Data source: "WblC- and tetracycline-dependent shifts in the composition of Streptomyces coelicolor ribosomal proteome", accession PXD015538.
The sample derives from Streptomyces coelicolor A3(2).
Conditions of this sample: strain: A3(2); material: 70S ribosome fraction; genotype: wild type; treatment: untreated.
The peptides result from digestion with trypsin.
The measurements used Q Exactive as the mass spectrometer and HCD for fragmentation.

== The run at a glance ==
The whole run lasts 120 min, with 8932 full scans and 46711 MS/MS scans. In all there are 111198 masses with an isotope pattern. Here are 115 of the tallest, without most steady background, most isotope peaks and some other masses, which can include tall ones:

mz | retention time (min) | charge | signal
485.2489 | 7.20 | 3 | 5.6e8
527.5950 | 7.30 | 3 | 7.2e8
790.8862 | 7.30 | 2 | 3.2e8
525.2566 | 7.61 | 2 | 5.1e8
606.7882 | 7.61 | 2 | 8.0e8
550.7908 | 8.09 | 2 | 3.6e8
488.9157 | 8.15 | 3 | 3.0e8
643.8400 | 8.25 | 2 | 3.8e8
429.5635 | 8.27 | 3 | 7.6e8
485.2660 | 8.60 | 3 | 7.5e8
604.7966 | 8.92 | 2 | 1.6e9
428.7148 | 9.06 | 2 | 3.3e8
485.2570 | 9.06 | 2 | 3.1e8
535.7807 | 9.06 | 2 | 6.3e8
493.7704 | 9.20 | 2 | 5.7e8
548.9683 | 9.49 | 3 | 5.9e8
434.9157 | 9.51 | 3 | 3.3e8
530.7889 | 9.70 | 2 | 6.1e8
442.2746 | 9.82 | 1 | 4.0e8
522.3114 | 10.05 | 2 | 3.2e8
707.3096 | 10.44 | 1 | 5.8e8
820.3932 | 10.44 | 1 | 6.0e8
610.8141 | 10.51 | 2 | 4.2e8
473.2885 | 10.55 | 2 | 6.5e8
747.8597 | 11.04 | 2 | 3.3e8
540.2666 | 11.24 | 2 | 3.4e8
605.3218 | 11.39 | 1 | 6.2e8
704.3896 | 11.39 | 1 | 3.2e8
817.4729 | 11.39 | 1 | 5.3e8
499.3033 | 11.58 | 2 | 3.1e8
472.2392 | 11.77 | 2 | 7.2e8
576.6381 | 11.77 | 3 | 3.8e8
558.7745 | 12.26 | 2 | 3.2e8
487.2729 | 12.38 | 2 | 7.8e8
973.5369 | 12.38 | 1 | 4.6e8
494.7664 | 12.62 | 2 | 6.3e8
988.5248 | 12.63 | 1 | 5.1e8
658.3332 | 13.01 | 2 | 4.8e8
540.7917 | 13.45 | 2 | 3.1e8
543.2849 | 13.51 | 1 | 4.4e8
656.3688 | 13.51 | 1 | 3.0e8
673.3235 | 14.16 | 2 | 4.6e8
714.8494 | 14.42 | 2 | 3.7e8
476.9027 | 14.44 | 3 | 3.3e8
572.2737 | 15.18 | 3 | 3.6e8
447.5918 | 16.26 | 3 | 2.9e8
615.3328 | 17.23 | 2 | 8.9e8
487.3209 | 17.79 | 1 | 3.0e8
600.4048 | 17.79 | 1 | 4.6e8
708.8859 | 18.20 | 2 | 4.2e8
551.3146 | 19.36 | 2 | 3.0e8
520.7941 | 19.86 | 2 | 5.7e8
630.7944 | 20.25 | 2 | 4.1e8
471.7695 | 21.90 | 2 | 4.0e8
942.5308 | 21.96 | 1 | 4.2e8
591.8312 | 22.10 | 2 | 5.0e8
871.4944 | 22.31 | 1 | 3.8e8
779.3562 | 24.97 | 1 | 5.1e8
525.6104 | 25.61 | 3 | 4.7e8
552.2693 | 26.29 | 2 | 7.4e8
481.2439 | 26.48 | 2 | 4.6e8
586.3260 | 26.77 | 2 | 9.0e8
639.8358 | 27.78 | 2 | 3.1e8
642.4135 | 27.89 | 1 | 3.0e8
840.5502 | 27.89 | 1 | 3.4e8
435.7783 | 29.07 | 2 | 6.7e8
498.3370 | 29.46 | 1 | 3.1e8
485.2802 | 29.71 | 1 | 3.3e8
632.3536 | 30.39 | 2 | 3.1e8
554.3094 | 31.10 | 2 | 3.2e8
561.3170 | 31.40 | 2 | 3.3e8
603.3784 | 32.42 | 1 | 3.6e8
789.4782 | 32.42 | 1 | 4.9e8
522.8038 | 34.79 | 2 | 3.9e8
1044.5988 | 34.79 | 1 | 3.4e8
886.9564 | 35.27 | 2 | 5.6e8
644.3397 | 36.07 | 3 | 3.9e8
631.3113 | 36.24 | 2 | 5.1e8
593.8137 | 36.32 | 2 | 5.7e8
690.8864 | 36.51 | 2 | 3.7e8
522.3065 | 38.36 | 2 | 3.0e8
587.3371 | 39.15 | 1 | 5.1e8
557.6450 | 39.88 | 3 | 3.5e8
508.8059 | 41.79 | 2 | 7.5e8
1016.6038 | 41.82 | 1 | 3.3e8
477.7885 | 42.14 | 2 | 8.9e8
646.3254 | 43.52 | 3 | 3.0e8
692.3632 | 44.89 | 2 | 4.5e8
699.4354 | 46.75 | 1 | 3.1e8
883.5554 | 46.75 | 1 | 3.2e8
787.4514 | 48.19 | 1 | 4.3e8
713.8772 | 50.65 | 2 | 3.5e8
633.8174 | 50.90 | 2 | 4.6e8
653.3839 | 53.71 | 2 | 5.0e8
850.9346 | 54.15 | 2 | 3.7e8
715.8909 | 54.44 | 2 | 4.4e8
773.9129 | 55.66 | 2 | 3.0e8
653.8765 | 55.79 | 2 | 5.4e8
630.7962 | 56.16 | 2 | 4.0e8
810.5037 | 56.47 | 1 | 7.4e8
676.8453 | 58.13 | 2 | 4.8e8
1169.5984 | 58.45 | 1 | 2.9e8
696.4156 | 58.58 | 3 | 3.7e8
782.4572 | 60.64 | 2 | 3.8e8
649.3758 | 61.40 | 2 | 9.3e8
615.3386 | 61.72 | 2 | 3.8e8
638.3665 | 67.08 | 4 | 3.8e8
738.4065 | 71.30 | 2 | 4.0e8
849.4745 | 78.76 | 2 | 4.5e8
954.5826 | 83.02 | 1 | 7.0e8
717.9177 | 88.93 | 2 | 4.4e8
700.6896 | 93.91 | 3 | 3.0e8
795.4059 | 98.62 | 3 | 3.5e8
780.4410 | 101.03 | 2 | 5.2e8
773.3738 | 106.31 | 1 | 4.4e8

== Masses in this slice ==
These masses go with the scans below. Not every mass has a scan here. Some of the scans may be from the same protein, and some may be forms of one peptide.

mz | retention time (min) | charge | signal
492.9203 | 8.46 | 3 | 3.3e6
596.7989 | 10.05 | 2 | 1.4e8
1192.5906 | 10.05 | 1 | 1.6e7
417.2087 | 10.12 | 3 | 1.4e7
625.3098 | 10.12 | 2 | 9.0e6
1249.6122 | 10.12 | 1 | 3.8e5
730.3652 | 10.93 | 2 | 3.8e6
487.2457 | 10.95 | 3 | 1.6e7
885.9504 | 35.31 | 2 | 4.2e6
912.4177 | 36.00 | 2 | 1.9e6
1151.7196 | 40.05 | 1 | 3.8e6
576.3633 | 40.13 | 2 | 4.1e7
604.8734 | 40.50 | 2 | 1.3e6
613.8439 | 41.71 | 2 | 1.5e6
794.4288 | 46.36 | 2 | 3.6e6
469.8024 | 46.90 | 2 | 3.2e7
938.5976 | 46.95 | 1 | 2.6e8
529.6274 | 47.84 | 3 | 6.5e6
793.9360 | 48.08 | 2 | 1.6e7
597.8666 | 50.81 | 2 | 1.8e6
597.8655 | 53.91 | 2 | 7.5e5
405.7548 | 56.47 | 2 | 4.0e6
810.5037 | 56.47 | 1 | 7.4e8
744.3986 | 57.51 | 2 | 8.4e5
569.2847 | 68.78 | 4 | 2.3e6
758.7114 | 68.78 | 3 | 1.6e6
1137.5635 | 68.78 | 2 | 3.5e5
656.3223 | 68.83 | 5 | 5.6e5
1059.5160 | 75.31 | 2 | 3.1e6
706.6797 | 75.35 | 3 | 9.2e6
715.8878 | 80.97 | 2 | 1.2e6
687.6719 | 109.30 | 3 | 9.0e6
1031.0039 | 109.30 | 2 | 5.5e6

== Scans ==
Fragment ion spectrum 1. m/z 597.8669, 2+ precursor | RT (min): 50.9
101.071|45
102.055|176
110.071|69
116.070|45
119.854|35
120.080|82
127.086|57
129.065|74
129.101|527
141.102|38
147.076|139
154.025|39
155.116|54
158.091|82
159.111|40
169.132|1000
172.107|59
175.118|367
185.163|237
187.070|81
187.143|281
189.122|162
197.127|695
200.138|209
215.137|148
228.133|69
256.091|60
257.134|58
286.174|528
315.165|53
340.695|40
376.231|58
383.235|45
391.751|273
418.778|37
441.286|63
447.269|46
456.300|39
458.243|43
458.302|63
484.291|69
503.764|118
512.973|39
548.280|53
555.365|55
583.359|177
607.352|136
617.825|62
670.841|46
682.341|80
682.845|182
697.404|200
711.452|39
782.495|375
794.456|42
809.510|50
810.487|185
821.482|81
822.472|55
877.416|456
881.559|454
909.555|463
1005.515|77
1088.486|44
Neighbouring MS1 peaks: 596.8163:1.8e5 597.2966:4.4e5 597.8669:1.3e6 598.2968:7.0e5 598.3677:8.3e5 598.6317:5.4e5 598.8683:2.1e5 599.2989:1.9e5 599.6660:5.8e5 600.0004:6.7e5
Peptide matches: no peptide assigned

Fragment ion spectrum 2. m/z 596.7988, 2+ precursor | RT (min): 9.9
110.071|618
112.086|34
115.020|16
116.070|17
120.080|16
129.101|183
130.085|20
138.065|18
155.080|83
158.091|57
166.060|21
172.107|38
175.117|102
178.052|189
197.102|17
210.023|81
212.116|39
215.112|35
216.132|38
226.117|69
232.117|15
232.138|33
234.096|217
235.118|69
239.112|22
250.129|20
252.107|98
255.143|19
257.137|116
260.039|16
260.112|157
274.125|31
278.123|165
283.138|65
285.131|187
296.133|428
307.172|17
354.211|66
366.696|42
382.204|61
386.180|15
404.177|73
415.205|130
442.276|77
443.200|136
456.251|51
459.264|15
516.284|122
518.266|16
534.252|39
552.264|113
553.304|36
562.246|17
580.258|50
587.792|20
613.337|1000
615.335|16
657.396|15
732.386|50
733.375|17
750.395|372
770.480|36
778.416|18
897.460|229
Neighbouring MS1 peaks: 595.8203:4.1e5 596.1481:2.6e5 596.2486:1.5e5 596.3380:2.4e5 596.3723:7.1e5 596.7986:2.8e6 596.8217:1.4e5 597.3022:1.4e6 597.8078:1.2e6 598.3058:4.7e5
Peptide matches:
1) GTHFHPGAGVGR (firm)
From: Large ribosomal subunit protein bL27 (rpmA, Q9L1I1)
Matched peaks: [(110.07, "Imm-H"), (112.09, "Imm-R-NH3"), (120.08, "Imm-F"), (155.08, "int(PG)"), (158.09, "y1-NH3"), (175.12, "y1"), (215.11, "y2-NH3"), (226.12, "int(PGA)"), (232.14, "y2"), (235.12, "int(HP)"), (239.11, "int(TH)"), (257.14, "int(HF-CO)"), (278.12, "b3-H2O"), (283.14, "int(PGAG)"), (285.13, "int(HF)"), (296.13, "b3"), (307.17, "y7++"), (382.20, "int(PGAGV)"), (386.18, "int(THF)"), (415.21, "a4"), (443.20, "b4"), (459.26, "y5"), (516.28, "y6"), (552.26, "a5"), (562.25, "b5-H2O"), (580.26, "b5"), (587.79, "precursor-H2O++"), (613.34, "y7"), (733.38, "y8-NH3"), (750.40, "y8"), (897.46, "y9")]

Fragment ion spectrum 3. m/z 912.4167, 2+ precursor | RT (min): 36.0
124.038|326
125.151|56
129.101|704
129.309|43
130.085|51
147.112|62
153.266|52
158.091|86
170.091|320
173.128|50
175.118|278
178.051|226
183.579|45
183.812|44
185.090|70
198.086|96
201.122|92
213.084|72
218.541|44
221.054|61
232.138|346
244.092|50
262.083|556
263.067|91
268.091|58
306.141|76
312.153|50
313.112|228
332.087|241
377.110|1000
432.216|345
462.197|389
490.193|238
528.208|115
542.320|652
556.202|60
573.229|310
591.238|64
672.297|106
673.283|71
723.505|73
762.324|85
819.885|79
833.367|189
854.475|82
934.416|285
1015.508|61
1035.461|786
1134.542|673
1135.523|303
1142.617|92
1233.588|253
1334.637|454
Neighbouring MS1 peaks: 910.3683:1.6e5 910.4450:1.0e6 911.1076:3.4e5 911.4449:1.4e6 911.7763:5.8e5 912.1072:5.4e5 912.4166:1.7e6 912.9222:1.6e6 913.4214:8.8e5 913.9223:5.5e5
Peptide matches: no peptide assigned

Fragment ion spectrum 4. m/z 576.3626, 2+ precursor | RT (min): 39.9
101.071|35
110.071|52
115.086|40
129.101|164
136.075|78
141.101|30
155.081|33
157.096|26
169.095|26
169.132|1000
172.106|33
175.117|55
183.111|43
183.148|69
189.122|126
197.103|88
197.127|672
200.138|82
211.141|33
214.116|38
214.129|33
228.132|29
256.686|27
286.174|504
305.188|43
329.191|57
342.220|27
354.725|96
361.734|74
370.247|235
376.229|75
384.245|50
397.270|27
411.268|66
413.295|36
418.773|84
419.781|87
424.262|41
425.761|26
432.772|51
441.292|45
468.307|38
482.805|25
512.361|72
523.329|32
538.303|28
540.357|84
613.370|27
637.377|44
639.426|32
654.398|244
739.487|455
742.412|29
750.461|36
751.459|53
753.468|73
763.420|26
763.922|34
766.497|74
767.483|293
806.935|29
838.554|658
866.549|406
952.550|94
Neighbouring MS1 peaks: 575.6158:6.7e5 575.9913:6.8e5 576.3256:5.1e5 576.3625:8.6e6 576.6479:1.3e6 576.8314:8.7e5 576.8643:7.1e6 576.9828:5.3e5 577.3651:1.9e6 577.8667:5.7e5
Peptide matches:
1) GRKVVNIVPVA (firm)
From: Large ribosomal subunit protein bL27 (rpmA, Q9L1I1)
Matched peaks: [(189.12, "y2"), (197.10, "b2-NH3"), (214.13, "b2"), (286.17, "y3"), (342.22, "b3"), (384.25, "b7++"), (413.30, "a4"), (424.26, "b4-NH3"), (441.29, "b4"), (512.36, "a5"), (523.33, "b5-NH3"), (540.36, "b5"), (637.38, "b6-NH3"), (654.40, "b6"), (739.49, "a7"), (750.46, "b7-NH3"), (767.48, "b7"), (838.55, "a8"), (866.55, "b8")]

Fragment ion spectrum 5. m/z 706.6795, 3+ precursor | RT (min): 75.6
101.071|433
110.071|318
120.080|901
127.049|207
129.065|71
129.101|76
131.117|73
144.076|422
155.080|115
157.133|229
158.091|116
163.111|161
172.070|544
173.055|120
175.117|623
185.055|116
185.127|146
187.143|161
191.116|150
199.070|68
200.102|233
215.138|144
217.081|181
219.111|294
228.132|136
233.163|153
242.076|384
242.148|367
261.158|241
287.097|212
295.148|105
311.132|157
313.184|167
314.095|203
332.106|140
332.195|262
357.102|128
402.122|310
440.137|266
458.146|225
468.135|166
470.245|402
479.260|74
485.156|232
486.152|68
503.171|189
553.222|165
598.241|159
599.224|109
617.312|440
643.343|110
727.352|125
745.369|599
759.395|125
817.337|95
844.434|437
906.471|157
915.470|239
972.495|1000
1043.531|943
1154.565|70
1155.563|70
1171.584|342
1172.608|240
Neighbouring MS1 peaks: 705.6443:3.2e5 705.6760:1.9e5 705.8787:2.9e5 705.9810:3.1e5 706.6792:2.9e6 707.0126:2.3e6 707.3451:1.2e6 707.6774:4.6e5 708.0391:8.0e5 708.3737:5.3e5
Peptide matches:
1) (cam)-GGDDTLFALQAGAVQFGTHR (fair)
From: Large ribosomal subunit protein bL27 (rpmA, Q9L1I1), if the peptide is right
Matched peaks: [(101.07, "Imm-Q"), (110.07, "Imm-H"), (120.08, "Imm-F"), (129.07, "int(AG)"), (144.08, "a2"), (157.13, "int(AL-CO)"), (158.09, "y1-NH3"), (172.07, "b2"), (173.06, "int(GD)"), (175.12, "y1"), (185.13, "int(AL)"), (187.14, "int(TL-CO)"), (191.12, "int(FA-CO)"), (199.07, "int(DT-H2O)"), (200.10, "int(QA)"), (215.14, "int(TL)"), (217.08, "int(DT)"), (219.11, "int(FA)"), (228.13, "int(VQ)"), (233.16, "int(LF-CO)"), (242.15, "int(LQ)"), (261.16, "int(LF)"), (287.10, "b3"), (295.15, "y2-NH3"), (313.18, "int(ALQ)"), (314.10, "int(DDT-H2O)"), (332.11, "int(DDT)"), (332.20, "int(LFA)"), (402.12, "b4"), (470.25, "y4"), (485.16, "b5-H2O"), (503.17, "b5"), (598.24, "b6-H2O"), (617.31, "y5"), (727.35, "y6-H2O"), (745.37, "y6"), (844.43, "y7"), (915.47, "y8"), (972.50, "y9"), (1043.53, "y10"), (1154.57, "y11-NH3"), (1155.56, "y11-NH3 M+1"), (1171.58, "y11")]

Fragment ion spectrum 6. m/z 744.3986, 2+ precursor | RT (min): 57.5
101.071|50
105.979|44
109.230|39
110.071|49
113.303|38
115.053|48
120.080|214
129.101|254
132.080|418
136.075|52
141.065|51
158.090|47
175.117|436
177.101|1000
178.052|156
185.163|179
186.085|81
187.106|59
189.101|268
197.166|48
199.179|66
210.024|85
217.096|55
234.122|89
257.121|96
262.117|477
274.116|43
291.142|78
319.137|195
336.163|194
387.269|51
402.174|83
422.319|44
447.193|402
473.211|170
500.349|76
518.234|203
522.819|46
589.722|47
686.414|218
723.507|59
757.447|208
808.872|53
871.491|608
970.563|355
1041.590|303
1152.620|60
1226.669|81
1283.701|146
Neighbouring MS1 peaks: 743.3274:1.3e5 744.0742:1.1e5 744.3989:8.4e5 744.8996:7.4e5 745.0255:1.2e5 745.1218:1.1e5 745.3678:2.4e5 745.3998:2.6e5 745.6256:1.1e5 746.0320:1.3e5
Peptide matches:
1) (cam)-FGGQAVNAGEILVR (good)
From: Large ribosomal subunit protein bL27 (rpmA, Q9L1I1)
Matched peaks: [(101.07, "Imm-Q"), (120.08, "Imm-F"), (158.09, "y1-NH3"), (175.12, "y1"), (177.10, "a1"), (186.09, "int(GQ)"), (234.12, "a2"), (257.12, "int(GQA)"), (262.12, "b2"), (291.14, "a3"), (319.14, "b3"), (387.27, "y3"), (447.19, "b4"), (500.35, "y4"), (518.23, "b5"), (686.41, "y6"), (757.45, "y7"), (871.49, "y8"), (970.56, "y9"), (1041.59, "y10"), (1152.62, "y11-NH3"), (1226.67, "y12"), (1283.70, "y13")]

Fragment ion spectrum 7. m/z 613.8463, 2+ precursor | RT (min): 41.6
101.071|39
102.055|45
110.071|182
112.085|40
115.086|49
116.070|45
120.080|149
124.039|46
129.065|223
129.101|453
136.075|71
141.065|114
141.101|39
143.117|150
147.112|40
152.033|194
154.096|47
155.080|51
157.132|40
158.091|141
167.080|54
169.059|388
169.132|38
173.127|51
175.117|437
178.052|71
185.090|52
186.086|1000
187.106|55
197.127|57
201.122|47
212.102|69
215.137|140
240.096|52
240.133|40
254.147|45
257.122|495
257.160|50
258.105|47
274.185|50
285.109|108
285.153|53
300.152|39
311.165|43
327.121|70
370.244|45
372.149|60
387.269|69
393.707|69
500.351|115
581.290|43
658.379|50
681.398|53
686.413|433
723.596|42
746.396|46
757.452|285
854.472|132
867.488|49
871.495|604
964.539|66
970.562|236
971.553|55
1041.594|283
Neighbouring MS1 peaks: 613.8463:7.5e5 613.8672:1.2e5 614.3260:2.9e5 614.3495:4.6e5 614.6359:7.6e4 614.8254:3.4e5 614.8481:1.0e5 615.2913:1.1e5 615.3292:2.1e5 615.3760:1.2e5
Compared with scan 6, this peptide measures about 261.10 Da lighter. Shared peaks include scan 6's y1, y3, y4, y6, y7, y8, y9 and y10. Moved by the same mass: scan 6's b4 to 186.09 (b2 here), b5 to 257.12 (b3 here).
Peptide matches:
1) GQAVNAGEILVR (good)
From: Large ribosomal subunit protein bL27 (rpmA, Q9L1I1)
Matched peaks: [(101.07, "Imm-Q"), (102.06, "Imm-E"), (112.09, "Imm-R-NH3"), (129.07, "int(AG)"), (158.09, "a2"), (169.06, "b2-NH3"), (175.12, "y1"), (186.09, "b2"), (240.10, "b3-NH3"), (257.12, "b3"), (257.16, "y2-NH3"), (258.11, "int(AGE)"), (274.19, "y2"), (285.15, "int(AVN)"), (300.15, "int(GEI)"), (370.24, "y3-NH3"), (372.15, "int(NAGE)"), (387.27, "y3"), (500.35, "y4"), (686.41, "y6"), (757.45, "y7"), (854.47, "y8-NH3"), (871.50, "y8"), (970.56, "y9"), (1041.59, "y10")]

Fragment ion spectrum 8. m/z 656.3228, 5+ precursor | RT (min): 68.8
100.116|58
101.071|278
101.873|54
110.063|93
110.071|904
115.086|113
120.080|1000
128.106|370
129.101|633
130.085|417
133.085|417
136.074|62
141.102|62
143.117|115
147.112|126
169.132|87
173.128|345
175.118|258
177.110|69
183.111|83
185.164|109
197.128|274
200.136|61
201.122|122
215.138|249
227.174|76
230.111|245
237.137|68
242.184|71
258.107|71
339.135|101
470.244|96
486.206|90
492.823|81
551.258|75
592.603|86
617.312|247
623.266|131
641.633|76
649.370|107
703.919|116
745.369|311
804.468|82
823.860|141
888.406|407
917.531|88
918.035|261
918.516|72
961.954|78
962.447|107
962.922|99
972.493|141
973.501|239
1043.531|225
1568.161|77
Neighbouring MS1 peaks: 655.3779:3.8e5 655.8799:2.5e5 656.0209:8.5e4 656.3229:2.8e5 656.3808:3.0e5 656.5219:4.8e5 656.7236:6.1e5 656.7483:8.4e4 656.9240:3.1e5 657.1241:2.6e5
Peptide matches:
1) (carb)-GTHFHPGAGVGRGGDDTLFALQAGAVQFGTHR (speculative)
From: Large ribosomal subunit protein bL27 (rpmA, Q9L1I1), if the peptide is right
Matched peaks: [(101.07, "Imm-Q"), (110.07, "Imm-H"), (120.08, "Imm-F"), (175.12, "y1"), (339.14, "b3"), (470.24, "y4"), (486.21, "b4"), (592.60, "b18+++"), (617.31, "y5"), (623.27, "b5"), (641.63, "b19+++"), (745.37, "y6"), (888.41, "b18++"), (961.95, "b19++"), (962.45, "b19++ M+1"), (972.49, "y9"), (1043.53, "y10")]

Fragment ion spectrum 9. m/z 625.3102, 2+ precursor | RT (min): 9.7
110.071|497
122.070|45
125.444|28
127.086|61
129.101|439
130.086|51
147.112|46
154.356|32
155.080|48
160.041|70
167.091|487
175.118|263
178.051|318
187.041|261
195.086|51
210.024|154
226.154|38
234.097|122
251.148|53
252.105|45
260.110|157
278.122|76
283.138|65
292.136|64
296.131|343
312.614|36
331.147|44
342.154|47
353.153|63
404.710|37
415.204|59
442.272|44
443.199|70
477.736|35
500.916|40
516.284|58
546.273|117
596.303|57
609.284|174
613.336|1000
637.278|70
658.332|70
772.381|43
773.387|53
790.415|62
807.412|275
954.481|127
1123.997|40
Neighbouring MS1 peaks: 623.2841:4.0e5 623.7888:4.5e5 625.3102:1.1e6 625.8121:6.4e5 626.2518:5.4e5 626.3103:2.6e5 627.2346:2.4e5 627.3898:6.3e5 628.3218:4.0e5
Relative to scan 2, this peptide measures about 57.02 Da heavier. The peaks in common include scan 2's b3, b4, y1, y6 and y7. Shifted by that mass: scan 2's b5 to 637.28, y8 to 807.41, y9 to 954.48.
Peptide matches:
1) GTHFH(cam)PGAGVGR (good)
From: Large ribosomal subunit protein bL27 (rpmA, Q9L1I1)
Matched peaks: [(110.07, "Imm-H"), (127.09, "int(PG-CO)"), (155.08, "int(PG)"), (175.12, "y1"), (278.12, "b3-H2O"), (283.14, "int(PGAG)"), (292.14, "int(H(cam)P)"), (296.13, "b3"), (342.15, "int(FH(cam))"), (415.20, "a4"), (443.20, "b4"), (516.28, "y6"), (546.27, "y10++"), (596.30, "y7-NH3"), (609.28, "a5"), (613.34, "y7"), (637.28, "b5"), (807.41, "y8"), (954.48, "y9")]

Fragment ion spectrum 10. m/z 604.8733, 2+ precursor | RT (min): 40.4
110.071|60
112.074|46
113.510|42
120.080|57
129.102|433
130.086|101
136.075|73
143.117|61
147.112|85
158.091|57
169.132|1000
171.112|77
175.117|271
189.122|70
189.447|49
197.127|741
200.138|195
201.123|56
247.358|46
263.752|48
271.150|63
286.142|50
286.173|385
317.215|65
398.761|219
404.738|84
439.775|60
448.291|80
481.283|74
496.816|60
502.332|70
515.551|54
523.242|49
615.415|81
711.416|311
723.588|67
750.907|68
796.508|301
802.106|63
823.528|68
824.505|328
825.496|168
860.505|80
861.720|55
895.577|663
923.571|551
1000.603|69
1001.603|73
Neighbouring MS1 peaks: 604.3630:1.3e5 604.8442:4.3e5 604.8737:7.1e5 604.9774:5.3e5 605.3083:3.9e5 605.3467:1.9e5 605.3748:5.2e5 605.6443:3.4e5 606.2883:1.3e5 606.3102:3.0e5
Peptide matches:
1) (cam)-GRKVVNIVPVA (speculative)
2) GRK(cam)VVNIVPVA (speculative)
Too few site-determining ions to place the modification firmly.
From: Large ribosomal subunit protein bL27 (rpmA, Q9L1I1), if the peptide is right
Matched peaks for the first candidate: [(171.11, "y2-H2O"), (189.12, "y2"), (271.15, "b2"), (286.17, "y3"), (481.28, "b4-NH3"), (711.42, "b6"), (796.51, "a7"), (824.51, "b7"), (895.58, "a8"), (923.57, "b8")]

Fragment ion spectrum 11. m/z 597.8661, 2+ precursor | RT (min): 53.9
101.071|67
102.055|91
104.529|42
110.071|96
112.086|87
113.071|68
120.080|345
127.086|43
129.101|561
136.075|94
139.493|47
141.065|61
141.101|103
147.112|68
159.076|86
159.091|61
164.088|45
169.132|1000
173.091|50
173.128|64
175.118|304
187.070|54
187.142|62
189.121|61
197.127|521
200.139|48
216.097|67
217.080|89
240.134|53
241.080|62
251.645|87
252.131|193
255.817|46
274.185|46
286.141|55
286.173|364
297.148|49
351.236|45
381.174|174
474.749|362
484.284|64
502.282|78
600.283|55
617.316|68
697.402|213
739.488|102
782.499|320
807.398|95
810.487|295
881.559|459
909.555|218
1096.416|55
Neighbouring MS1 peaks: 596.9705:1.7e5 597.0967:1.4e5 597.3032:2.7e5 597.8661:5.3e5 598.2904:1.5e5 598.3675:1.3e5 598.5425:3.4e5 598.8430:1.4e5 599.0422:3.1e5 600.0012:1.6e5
Peptide matches: not identified

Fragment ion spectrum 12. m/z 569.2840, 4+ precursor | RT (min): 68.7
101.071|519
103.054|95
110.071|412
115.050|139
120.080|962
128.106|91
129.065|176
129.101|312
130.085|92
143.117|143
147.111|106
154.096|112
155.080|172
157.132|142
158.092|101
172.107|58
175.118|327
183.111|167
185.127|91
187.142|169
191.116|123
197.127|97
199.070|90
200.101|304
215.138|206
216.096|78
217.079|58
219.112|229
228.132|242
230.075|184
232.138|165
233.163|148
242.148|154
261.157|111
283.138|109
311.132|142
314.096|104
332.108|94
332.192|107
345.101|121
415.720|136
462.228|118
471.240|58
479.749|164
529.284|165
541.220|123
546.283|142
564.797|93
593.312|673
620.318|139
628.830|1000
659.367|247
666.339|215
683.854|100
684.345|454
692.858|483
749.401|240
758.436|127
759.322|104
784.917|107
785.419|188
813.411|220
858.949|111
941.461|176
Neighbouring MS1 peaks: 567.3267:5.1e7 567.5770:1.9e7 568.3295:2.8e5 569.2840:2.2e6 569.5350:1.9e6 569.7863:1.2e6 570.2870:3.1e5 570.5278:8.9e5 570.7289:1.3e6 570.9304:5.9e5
Peptide matches:
1) GGDDTLFALQAGAVQFGTHRGR (firm)
From: Large ribosomal subunit protein bL27 (rpmA, Q9L1I1)
Matched peaks: [(101.07, "Imm-Q"), (110.07, "Imm-H"), (115.05, "b2"), (120.08, "Imm-F"), (129.07, "int(AG)"), (130.09, "y3+++"), (157.13, "int(AL-CO)"), (158.09, "y1-NH3"), (172.11, "int(QA-CO)"), (175.12, "y1"), (185.13, "int(AL)"), (187.14, "int(TL-CO)"), (191.12, "int(FA-CO)"), (197.13, "int(TL-H2O)"), (199.07, "int(DT-H2O)"), (200.10, "int(QA)"), (215.14, "int(TL)"), (217.08, "int(DT)"), (219.11, "int(FA)"), (228.13, "int(VQ)"), (230.08, "b3"), (232.14, "y2"), (233.16, "int(LF-CO)"), (242.15, "int(LQ)"), (261.16, "int(LF)"), (314.10, "int(DDT-H2O)"), (332.11, "int(DDT)"), (332.19, "int(LFA)"), (345.10, "b4"), (415.72, "y7++"), (471.24, "y8-NH3++"), (479.75, "y8++"), (529.28, "y9++"), (541.22, "b6-H2O"), (564.80, "y10++"), (593.31, "y11++"), (620.32, "y12-NH3++"), (628.83, "y12++"), (666.34, "y6-NH3"), (683.85, "y13-H2O++"), (684.35, "y13-NH3++"), (692.86, "y13++"), (749.40, "y14++"), (759.32, "b8-H2O"), (784.92, "y15++"), (785.42, "y15++ M+1"), (813.41, "y7-NH3"), (941.46, "y8-NH3")]

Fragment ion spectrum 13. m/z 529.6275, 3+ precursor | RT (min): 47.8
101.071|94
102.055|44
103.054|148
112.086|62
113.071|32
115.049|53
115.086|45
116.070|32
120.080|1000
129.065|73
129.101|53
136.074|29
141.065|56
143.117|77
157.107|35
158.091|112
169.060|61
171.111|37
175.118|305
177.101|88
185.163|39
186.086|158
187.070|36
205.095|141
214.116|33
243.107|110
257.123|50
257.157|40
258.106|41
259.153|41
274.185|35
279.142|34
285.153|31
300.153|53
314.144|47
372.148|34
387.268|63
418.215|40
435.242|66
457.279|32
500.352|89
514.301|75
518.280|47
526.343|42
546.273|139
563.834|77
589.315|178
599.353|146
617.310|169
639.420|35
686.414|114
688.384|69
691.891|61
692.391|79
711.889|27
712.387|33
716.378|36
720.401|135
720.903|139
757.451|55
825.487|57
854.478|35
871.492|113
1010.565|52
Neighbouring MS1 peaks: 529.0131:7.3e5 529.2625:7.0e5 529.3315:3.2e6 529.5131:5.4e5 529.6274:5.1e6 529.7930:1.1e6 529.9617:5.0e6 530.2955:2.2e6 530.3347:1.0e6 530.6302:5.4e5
Relative to scan 6, this peptide measures about 99.08 Da heavier. Shared peaks include that scan's y1, y3, y4, y6, y7 and y8. Moved by the same mass: scan 6's b3 to 418.22 (b4 here), b4 to 546.27 (b5 here), b5 to 617.31 (b6 here).
Peptide matches:
1) RFGGQAVNAGEILVR (firm)
From: Large ribosomal subunit protein bL27 (rpmA, Q9L1I1)
Matched peaks: [(101.07, "Imm-Q"), (102.06, "Imm-E"), (112.09, "Imm-R-NH3"), (115.05, "int(GG)"), (120.08, "Imm-F"), (129.07, "int(AG)"), (143.12, "int(AV-CO)"), (157.11, "y1-H2O"), (158.09, "y1-NH3"), (169.06, "int(GE-H2O)"), (171.11, "int(AV)"), (175.12, "y1"), (177.10, "int(FG-CO)"), (186.09, "int(GQ)"), (187.07, "int(GE)"), (205.10, "int(FG)"), (214.12, "int(VN)"), (243.11, "int(GGQ)"), (257.12, "int(GQA)"), (257.16, "y2-NH3"), (258.11, "int(AGE)"), (274.19, "y2"), (285.15, "int(AVN)"), (300.15, "b6-H2O++"), (314.14, "int(GGQA)"), (372.15, "int(NAGE)"), (387.27, "y3"), (418.22, "b4"), (500.35, "y4"), (518.28, "a5"), (546.27, "b5"), (589.32, "a6"), (617.31, "b6"), (686.41, "y6"), (688.38, "a7"), (716.38, "b7"), (757.45, "y7"), (871.49, "y8")]

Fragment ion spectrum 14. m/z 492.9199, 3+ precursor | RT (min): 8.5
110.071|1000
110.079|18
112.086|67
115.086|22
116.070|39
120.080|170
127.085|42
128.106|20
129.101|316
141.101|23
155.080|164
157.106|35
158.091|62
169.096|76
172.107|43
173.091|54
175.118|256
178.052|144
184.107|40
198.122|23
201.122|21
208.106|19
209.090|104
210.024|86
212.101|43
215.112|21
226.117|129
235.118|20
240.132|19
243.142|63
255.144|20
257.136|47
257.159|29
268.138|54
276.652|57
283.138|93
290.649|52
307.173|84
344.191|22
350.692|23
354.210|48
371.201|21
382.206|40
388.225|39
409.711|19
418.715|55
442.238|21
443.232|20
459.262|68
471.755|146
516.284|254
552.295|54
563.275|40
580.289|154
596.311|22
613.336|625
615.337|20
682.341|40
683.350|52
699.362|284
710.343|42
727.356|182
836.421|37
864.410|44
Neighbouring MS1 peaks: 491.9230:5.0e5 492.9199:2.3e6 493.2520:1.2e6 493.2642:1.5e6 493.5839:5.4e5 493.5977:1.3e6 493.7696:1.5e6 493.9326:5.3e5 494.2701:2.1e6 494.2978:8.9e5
Compared with scan 9, this peptide measures about 227.13 Da heavier. The peaks in common include scan 9's y1, y6 and y7. Shifted by that mass: scan 9's b5 to 864.41 (b7 here).
Peptide matches:
1) QRGTHFHPGAGVGR (firm)
From: Large ribosomal subunit protein bL27 (rpmA, Q9L1I1)
Matched peaks: [(110.07, "Imm-H"), (112.09, "Imm-R-NH3"), (120.08, "Imm-F"), (127.09, "int(PG-CO)"), (155.08, "int(PG)"), (157.11, "y1-H2O"), (158.09, "y1-NH3"), (175.12, "y1"), (215.11, "y2-NH3"), (226.12, "int(PGA)"), (235.12, "int(HP)"), (268.14, "b2-NH3"), (283.14, "int(PGAG)"), (290.65, "b5++"), (307.17, "y7++"), (371.20, "y4-NH3"), (382.21, "int(PGAGV)"), (388.23, "y4"), (442.24, "y5-NH3"), (443.23, "b4"), (459.26, "y5"), (516.28, "y6"), (552.30, "a5"), (580.29, "b5"), (596.31, "y7-NH3"), (613.34, "y7"), (699.36, "a6"), (727.36, "b6"), (836.42, "a7"), (864.41, "b7")]

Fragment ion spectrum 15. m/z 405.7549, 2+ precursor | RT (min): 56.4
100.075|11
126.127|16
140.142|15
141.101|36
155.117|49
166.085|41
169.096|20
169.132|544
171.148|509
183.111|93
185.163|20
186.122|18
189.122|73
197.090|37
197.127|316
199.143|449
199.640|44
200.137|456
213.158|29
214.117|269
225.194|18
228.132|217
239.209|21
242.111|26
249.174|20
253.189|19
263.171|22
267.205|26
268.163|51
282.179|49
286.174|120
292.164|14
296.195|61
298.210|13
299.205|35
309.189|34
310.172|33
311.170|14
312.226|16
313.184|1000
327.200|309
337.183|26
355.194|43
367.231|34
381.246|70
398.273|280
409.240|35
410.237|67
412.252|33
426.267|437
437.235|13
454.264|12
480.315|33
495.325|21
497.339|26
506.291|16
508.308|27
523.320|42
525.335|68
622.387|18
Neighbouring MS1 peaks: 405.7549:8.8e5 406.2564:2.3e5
Compared with scan 4, this peptide measures about 341.22 Da lighter. The peaks in common include that scan's y2 and y3. Moved by the same mass: scan 4's b5 to 199.14 (b2 here), b6 to 313.18 (b3 here), b7 to 426.27 (b4 here), b8 to 525.34 (b5 here).
Peptide matches:
1) VVNIVPVA (firm)
From: Large ribosomal subunit protein bL27 (rpmA, Q9L1I1)
Matched peaks: [(169.13, "int(VP-CO)"), (171.15, "a2"), (185.16, "int(IV-CO)"), (186.12, "int(VN-CO)"), (189.12, "y2"), (197.13, "int(VP)"), (199.14, "b2"), (200.14, "int(NI-CO)"), (213.16, "int(IV)"), (214.12, "int(VN)"), (228.13, "int(NI)"), (268.16, "y3-H2O"), (286.17, "y3"), (296.20, "int(VPV)"), (313.18, "b3"), (327.20, "int(VNI)"), (367.23, "y4-H2O"), (398.27, "a4"), (409.24, "b4-NH3"), (426.27, "b4"), (497.34, "a5"), (508.31, "b5-NH3"), (525.34, "b5"), (622.39, "b6")]

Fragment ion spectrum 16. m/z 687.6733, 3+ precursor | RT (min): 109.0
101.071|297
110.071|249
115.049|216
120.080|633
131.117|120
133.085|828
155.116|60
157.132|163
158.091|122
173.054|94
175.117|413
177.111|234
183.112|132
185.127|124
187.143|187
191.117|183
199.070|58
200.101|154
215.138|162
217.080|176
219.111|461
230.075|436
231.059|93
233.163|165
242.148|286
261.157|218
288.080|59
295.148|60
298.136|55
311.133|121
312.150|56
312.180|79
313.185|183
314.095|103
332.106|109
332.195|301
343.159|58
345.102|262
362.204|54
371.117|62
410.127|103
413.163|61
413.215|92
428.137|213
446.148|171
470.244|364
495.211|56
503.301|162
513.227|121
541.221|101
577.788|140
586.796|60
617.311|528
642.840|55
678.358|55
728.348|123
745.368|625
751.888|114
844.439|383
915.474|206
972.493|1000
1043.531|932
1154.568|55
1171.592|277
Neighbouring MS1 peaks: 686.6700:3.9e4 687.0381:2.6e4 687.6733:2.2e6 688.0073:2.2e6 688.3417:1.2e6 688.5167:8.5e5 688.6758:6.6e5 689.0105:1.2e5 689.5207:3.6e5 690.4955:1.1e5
Compared with scan 12, this peptide measures about 213.11 Da lighter. The peaks in common include that scan's b2, b3, b4 and y1. Shifted by that mass, divided by the ion's charge: scan 12's y14++ to 642.84 (y12++ here), y15++ to 678.36 (y13++ here).
Peptide matches:
1) GGDDTLFALQAGAVQFGTHR (firm)
From: Large ribosomal subunit protein bL27 (rpmA, Q9L1I1)
Matched peaks: [(101.07, "Imm-Q"), (110.07, "Imm-H"), (115.05, "b2"), (120.08, "Imm-F"), (157.13, "int(AL-CO)"), (158.09, "y1-NH3"), (173.05, "int(GD)"), (175.12, "y1"), (185.13, "int(AL)"), (187.14, "int(TL-CO)"), (191.12, "int(FA-CO)"), (199.07, "int(DT-H2O)"), (200.10, "int(QA)"), (215.14, "int(TL)"), (217.08, "int(DT)"), (219.11, "int(FA)"), (230.08, "b3"), (231.06, "int(DD)"), (233.16, "int(LF-CO)"), (242.15, "int(LQ)"), (261.16, "int(LF)"), (288.08, "int(GDD)"), (295.15, "y2-NH3"), (312.18, "y2"), (313.19, "int(ALQ)"), (314.10, "int(DDT-H2O)"), (332.11, "int(DDT)"), (332.20, "int(LFA)"), (345.10, "b4"), (362.20, "int(TLF)"), (428.14, "b5-H2O"), (446.15, "b5"), (470.24, "y4"), (541.22, "b6-H2O"), (577.79, "y11-NH3++"), (617.31, "y5"), (642.84, "y12++"), (678.36, "y13++"), (728.35, "y6-NH3"), (745.37, "y6"), (751.89, "y14++"), (844.44, "y7"), (915.47, "y8"), (972.49, "y9"), (1043.53, "y10"), (1154.57, "y11-NH3"), (1171.59, "y11")]

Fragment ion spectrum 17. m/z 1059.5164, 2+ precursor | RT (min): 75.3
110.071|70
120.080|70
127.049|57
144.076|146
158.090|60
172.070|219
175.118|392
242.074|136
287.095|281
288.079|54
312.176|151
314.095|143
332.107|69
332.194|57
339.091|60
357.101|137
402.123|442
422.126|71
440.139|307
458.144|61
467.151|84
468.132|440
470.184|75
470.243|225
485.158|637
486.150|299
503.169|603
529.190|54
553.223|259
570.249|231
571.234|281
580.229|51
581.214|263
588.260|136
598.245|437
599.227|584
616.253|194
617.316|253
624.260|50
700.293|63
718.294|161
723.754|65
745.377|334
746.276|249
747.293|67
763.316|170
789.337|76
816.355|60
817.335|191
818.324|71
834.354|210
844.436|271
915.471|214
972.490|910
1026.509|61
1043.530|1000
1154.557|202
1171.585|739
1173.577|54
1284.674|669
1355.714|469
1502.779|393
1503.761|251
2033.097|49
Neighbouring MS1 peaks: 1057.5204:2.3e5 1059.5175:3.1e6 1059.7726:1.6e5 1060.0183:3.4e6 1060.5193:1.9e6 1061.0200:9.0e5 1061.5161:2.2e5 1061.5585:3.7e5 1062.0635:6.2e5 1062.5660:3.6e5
Against scan 16, the neutral mass is about 57.02 Da heavier. Shared peaks include that scan's y4, y5, y6, y7, y8, y9, y10 and y11. Shifted by that mass: scan 16's b2 to 172.07, b3 to 287.10, b4 to 402.12, b5 to 503.17.
Peptide matches:
1) (cam)-GGDDTLFALQAGAVQFGTHR (fair)
From: Large ribosomal subunit protein bL27 (rpmA, Q9L1I1), if the peptide is right
Matched peaks: [(110.07, "Imm-H"), (120.08, "Imm-F"), (144.08, "a2"), (158.09, "y1-NH3"), (172.07, "b2"), (175.12, "y1"), (287.10, "b3"), (288.08, "int(GDD)"), (312.18, "y2"), (314.10, "int(DDT-H2O)"), (332.11, "int(DDT)"), (332.19, "int(LFA)"), (402.12, "b4"), (470.24, "y4"), (485.16, "b5-H2O"), (503.17, "b5"), (588.26, "a6"), (598.25, "b6-H2O"), (616.25, "b6"), (617.32, "y5"), (745.38, "y6"), (763.32, "b7"), (816.36, "b8-H2O"), (834.35, "b8"), (844.44, "y7"), (915.47, "y8"), (972.49, "y9"), (1026.51, "y10-NH3"), (1043.53, "y10"), (1154.56, "y11-NH3"), (1171.59, "y11"), (1284.67, "y12"), (1355.71, "y13"), (1502.78, "y14")]

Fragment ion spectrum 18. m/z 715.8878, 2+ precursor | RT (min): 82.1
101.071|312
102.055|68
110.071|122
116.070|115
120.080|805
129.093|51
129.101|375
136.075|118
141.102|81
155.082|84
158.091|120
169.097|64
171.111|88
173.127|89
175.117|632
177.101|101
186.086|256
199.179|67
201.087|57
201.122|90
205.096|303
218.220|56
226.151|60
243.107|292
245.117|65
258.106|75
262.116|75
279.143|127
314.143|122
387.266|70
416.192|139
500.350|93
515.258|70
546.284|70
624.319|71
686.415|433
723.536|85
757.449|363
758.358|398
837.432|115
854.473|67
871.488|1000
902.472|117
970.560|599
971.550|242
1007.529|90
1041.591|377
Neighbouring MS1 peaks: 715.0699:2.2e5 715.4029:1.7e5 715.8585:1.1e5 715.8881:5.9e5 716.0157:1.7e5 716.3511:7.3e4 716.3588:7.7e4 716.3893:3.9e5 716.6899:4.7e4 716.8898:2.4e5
Relative to scan 6, this peptide measures about 57.02 Da lighter. Recurring here: scan 6's y1, y3, y4, y6, y7, y8, y9 and y10. Moved by the same mass: that scan's b2 to 205.10, b3 to 262.12.
Peptide matches:
1) FGGQAVNAGEILVR (firm)
From: Large ribosomal subunit protein bL27 (rpmA, Q9L1I1)
Matched peaks: [(101.07, "Imm-Q"), (102.06, "Imm-E"), (120.08, "Imm-F"), (158.09, "y1-NH3"), (171.11, "int(AV)"), (175.12, "y1"), (177.10, "a2"), (186.09, "int(GQ)"), (205.10, "b2"), (243.11, "int(GGQ)"), (258.11, "int(AGE)"), (262.12, "b3"), (314.14, "int(GGQA)"), (387.27, "y3"), (500.35, "y4"), (686.42, "y6"), (757.45, "y7"), (854.47, "y8-NH3"), (871.49, "y8"), (970.56, "y9"), (1041.59, "y10")]

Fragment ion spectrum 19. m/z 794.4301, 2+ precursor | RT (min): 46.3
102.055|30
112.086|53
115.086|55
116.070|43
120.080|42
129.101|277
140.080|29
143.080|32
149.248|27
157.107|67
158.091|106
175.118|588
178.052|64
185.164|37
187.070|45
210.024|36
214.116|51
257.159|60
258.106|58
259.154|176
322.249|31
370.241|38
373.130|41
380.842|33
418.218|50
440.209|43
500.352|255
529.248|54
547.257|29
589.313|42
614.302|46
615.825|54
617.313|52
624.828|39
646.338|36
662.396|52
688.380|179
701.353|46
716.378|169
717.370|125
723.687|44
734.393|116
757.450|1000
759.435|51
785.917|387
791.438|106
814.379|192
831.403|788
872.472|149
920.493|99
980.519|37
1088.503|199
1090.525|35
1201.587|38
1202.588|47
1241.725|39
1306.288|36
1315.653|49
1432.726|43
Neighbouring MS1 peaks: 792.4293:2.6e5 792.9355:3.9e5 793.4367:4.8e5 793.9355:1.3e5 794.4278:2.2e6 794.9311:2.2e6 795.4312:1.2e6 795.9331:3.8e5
Against scan 13, this peptide measures about 0.98 Da heavier. Shared peaks include that scan's b4, b6, b7, y1, y4 and y7. Shifted by that mass: that scan's y8 to 872.47.
Peptide matches:
1) RFGGQAVN(deam)AGEILVR (firm)
From: Large ribosomal subunit protein bL27 (rpmA, Q9L1I1)
Matched peaks: [(102.06, "Imm-E"), (112.09, "Imm-R-NH3"), (120.08, "Imm-F"), (157.11, "y1-H2O"), (158.09, "y1-NH3"), (175.12, "y1"), (187.07, "int(N(deam)A)"), (257.16, "y2-NH3"), (258.11, "int(AGE)"), (370.24, "y3-NH3"), (373.13, "int(N(deam)AGE)"), (418.22, "b4"), (500.35, "y4"), (529.25, "b5-NH3"), (589.31, "a6"), (617.31, "b6"), (688.38, "a7"), (716.38, "b7"), (757.45, "y7"), (785.92, "precursor-NH3++"), (814.38, "b8-NH3"), (831.40, "b8"), (872.47, "y8"), (1088.50, "b11"), (1201.59, "b12"), (1202.59, "b12 M+1")]

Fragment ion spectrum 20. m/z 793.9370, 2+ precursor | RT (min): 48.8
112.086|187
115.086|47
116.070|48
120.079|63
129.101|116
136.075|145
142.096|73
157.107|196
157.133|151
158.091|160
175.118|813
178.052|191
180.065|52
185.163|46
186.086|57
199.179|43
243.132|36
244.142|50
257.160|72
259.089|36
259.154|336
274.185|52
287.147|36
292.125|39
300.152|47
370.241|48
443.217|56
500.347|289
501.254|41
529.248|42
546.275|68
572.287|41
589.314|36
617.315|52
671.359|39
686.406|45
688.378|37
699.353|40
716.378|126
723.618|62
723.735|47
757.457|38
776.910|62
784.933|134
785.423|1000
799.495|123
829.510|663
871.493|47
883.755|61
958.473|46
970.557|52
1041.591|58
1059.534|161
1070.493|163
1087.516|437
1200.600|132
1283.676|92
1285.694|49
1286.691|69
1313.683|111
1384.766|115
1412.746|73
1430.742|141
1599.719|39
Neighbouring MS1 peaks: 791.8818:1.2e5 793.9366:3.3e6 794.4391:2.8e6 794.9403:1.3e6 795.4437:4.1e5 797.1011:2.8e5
The same neutral mass as scan 13, at another charge. Recurring here: that scan's b6, b7, y1, y2, y4, y6, y7 and y8.
Peptide matches:
1) RFGGQAVNAGEILVR (firm)
From: Large ribosomal subunit protein bL27 (rpmA, Q9L1I1)
Matched peaks: [(112.09, "Imm-R-NH3"), (120.08, "Imm-F"), (157.11, "y1-H2O"), (158.09, "y1-NH3"), (175.12, "y1"), (186.09, "int(GQ)"), (243.13, "int(EI)"), (257.16, "y2-NH3"), (274.19, "y2"), (287.15, "b2-NH3"), (300.15, "int(GEI)"), (370.24, "y3-NH3"), (500.35, "y4"), (529.25, "b5-NH3"), (546.28, "b5"), (589.31, "a6"), (617.32, "b6"), (686.41, "y6"), (688.38, "a7"), (699.35, "b7-NH3"), (716.38, "b7"), (757.46, "y7"), (784.93, "precursor-H2O++"), (785.42, "precursor-NH3++"), (871.49, "y8"), (958.47, "b10"), (970.56, "y9"), (1041.59, "y10"), (1070.49, "b11-NH3"), (1087.52, "b11"), (1200.60, "b12"), (1283.68, "y13"), (1285.69, "a13"), (1286.69, "a13 M+1"), (1313.68, "b13"), (1412.75, "b14"), (1430.74, "y14")]

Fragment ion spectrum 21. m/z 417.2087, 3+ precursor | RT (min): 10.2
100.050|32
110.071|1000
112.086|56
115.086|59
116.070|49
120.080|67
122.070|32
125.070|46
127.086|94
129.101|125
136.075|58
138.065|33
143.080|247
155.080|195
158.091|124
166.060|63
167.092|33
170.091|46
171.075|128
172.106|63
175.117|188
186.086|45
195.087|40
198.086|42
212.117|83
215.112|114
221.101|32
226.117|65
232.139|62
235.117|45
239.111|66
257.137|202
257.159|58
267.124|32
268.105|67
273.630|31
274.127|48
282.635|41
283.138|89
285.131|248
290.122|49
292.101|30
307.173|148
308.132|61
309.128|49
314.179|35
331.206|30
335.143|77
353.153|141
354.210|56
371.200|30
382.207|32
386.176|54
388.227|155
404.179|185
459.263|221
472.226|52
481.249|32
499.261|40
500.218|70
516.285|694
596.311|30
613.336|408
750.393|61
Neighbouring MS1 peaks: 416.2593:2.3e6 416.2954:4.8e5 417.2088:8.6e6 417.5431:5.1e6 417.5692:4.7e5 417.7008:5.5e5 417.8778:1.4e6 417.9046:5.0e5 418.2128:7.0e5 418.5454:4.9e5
The same neutral mass as scan 9, in a different charge state and at about the same time. A modification may sit on another residue here, which would move the fragments between the two sites. The peaks in common include scan 9's y1, y6 and y7.
Peptide matches:
1) (cam)-GTHFHPGAGVGR (fair)
From: Large ribosomal subunit protein bL27 (rpmA, Q9L1I1), if the peptide is right
Matched peaks: [(110.07, "Imm-H"), (112.09, "Imm-R-NH3"), (120.08, "Imm-F"), (127.09, "int(PG-CO)"), (155.08, "int(PG)"), (158.09, "y1-NH3"), (175.12, "y1"), (186.09, "int(GAG)"), (198.09, "b2-H2O"), (215.11, "y2-NH3"), (221.10, "int(TH-H2O)"), (226.12, "int(PGA)"), (232.14, "y2"), (235.12, "int(HP)"), (239.11, "int(TH)"), (257.14, "int(HF-CO)"), (283.14, "int(PGAG)"), (285.13, "int(HF)"), (307.17, "y7++"), (314.18, "y3-NH3"), (331.21, "y3"), (335.14, "b3-H2O"), (353.15, "b3"), (371.20, "y4-NH3"), (382.21, "int(PGAGV)"), (386.18, "int(THF)"), (388.23, "y4"), (459.26, "y5"), (472.23, "a4"), (499.26, "y6-NH3"), (500.22, "b4"), (516.29, "y6"), (596.31, "y7-NH3"), (613.34, "y7"), (750.39, "y8")]

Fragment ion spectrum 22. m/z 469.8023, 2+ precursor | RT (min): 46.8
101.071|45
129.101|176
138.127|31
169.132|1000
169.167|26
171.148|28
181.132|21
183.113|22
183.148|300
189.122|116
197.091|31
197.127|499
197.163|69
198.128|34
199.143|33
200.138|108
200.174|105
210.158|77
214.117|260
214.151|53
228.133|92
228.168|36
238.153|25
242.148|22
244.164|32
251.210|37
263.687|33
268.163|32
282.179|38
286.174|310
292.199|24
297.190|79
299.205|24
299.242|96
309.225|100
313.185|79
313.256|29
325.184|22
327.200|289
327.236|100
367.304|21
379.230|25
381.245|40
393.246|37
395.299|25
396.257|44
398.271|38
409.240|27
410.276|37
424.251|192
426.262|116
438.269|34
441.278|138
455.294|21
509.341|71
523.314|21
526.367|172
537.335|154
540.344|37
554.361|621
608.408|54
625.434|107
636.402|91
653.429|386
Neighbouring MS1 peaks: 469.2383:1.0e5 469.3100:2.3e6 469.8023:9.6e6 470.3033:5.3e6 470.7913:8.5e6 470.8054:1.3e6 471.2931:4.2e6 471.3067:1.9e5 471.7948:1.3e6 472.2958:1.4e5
Compared with scan 15, the neutral mass is about 128.09 Da heavier. Recurring here: scan 15's y2 and y3. Shifted by that mass: that scan's b2 to 327.24 (b3 here), b3 to 441.28 (b4 here), b4 to 554.36 (b5 here), b5 to 653.43 (b6 here).
Peptide matches:
1) KVVNIVPVA (firm)
From: Large ribosomal subunit protein bL27 (rpmA, Q9L1I1)
Matched peaks: [(189.12, "y2"), (200.17, "a2"), (210.16, "b2-H2O"), (228.17, "b2"), (268.16, "y3-H2O"), (286.17, "y3"), (299.24, "a3"), (309.23, "b3-H2O"), (313.19, "int(VVN)"), (327.20, "int(VNI)"), (327.24, "b3"), (424.25, "b4-NH3"), (441.28, "b4"), (526.37, "a5"), (537.34, "b5-NH3"), (554.36, "b5"), (625.43, "a6"), (636.40, "b6-NH3"), (653.43, "b6")]

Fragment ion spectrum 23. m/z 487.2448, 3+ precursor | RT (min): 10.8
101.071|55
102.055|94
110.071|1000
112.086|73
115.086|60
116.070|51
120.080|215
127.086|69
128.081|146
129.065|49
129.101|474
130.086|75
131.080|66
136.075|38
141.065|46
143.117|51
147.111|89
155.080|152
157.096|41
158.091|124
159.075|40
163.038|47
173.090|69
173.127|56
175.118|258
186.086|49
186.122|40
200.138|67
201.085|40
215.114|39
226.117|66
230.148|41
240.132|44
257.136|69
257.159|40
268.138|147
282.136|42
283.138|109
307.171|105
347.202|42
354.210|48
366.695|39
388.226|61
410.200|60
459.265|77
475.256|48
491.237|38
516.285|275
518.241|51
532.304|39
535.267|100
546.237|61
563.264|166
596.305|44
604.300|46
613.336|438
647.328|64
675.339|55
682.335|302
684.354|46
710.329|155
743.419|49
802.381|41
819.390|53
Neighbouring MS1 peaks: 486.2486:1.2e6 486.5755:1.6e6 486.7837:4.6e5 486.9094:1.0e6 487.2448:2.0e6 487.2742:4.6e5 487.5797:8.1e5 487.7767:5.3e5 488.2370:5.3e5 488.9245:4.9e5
Against scan 14, the neutral mass is about 17.03 Da lighter. Shared peaks include that scan's y1, y4, y5, y6, y7 and y7++. Shifted by that mass, divided by the ion's charge: that scan's b5 to 563.26, b5++ to 282.14, b6 to 710.33.
Peptide matches:
1) (pyro)-QRGTHFHPGAGVGR (firm)
From: Large ribosomal subunit protein bL27 (rpmA, Q9L1I1)
Matched peaks: [(101.07, "Imm-Q"), (110.07, "Imm-H"), (112.09, "Imm-R-NH3"), (120.08, "Imm-F"), (127.09, "int(PG-CO)"), (129.07, "int(GA)"), (129.10, "int(GV-CO)"), (131.08, "int(GT-CO)"), (141.07, "int(GT-H2O)"), (155.08, "int(PG)"), (157.10, "int(GV)"), (158.09, "y1-NH3"), (159.08, "int(GT)"), (175.12, "y1"), (186.09, "int(GAG)"), (215.11, "y2-NH3"), (226.12, "int(PGA)"), (268.14, "b2"), (282.14, "b5++"), (283.14, "int(PGAG)"), (307.17, "y7++"), (388.23, "y4"), (459.27, "y5"), (516.29, "y6"), (535.27, "a5"), (546.24, "b5-NH3"), (563.26, "b5"), (596.31, "y7-NH3"), (613.34, "y7"), (682.34, "a6"), (710.33, "b6")]

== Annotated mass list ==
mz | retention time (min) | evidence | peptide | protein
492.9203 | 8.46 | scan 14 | QRGTHFHPGAGVGR | rpmA
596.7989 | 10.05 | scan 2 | GTHFHPGAGVGR | rpmA
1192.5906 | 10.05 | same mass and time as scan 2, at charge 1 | GTHFHPGAGVGR | rpmA
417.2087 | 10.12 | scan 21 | (cam)-GTHFHPGAGVGR (uncertain) | rpmA, if the peptide is right
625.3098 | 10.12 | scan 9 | GTHFH(cam)PGAGVGR | rpmA
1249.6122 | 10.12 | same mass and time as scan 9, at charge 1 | GTHFH(cam)PGAGVGR | rpmA
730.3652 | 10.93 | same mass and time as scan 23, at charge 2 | (pyro)-QRGTHFHPGAGVGR | rpmA
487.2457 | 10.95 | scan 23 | (pyro)-QRGTHFHPGAGVGR | rpmA
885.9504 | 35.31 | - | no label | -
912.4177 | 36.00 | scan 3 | no label | -
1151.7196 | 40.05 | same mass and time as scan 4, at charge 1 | GRKVVNIVPVA | rpmA
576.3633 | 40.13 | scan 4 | GRKVVNIVPVA | rpmA
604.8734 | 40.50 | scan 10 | (cam)-GRKVVNIVPVA (only a guess) | rpmA, if the peptide is right
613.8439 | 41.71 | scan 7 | GQAVNAGEILVR | rpmA
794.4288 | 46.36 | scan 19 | RFGGQAVN(deam)AGEILVR | rpmA
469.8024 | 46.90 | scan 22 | KVVNIVPVA | rpmA
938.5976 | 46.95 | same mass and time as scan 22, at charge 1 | KVVNIVPVA | rpmA
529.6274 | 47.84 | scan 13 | RFGGQAVNAGEILVR | rpmA
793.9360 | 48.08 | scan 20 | RFGGQAVNAGEILVR | rpmA
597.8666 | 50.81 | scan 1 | no label | -
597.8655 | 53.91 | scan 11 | no label | -
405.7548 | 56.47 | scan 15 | VVNIVPVA | rpmA
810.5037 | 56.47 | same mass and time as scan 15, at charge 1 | VVNIVPVA | rpmA
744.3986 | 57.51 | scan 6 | (cam)-FGGQAVNAGEILVR | rpmA
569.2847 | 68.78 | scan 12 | GGDDTLFALQAGAVQFGTHRGR | rpmA
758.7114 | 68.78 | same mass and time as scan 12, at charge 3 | GGDDTLFALQAGAVQFGTHRGR | rpmA
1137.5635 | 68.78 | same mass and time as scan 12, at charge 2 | GGDDTLFALQAGAVQFGTHRGR | rpmA
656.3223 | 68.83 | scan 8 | (carb)-GTHFHPGAGVGRGGDDTLFALQAGAVQFGTHR (only a guess) | rpmA, if the peptide is right
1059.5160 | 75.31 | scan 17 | (cam)-GGDDTLFALQAGAVQFGTHR (uncertain) | rpmA, if the peptide is right
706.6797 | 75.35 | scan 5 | (cam)-GGDDTLFALQAGAVQFGTHR (uncertain) | rpmA, if the peptide is right
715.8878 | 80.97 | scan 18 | FGGQAVNAGEILVR | rpmA
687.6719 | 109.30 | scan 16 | GGDDTLFALQAGAVQFGTHR | rpmA
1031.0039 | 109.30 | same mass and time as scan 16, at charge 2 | GGDDTLFALQAGAVQFGTHR | rpmA

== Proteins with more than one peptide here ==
- Scans 2, 4, 6, 7, 9, 12, 13, 14, 15, 16, 18, 19, 20, 22 and 23: 10 peptides of Large ribosomal subunit protein bL27 (rpmA, Q9L1I1). These scans cover residues 25-84 of its 84 residues. Scans 5, 8, 10, 17 and 21 may belong here too.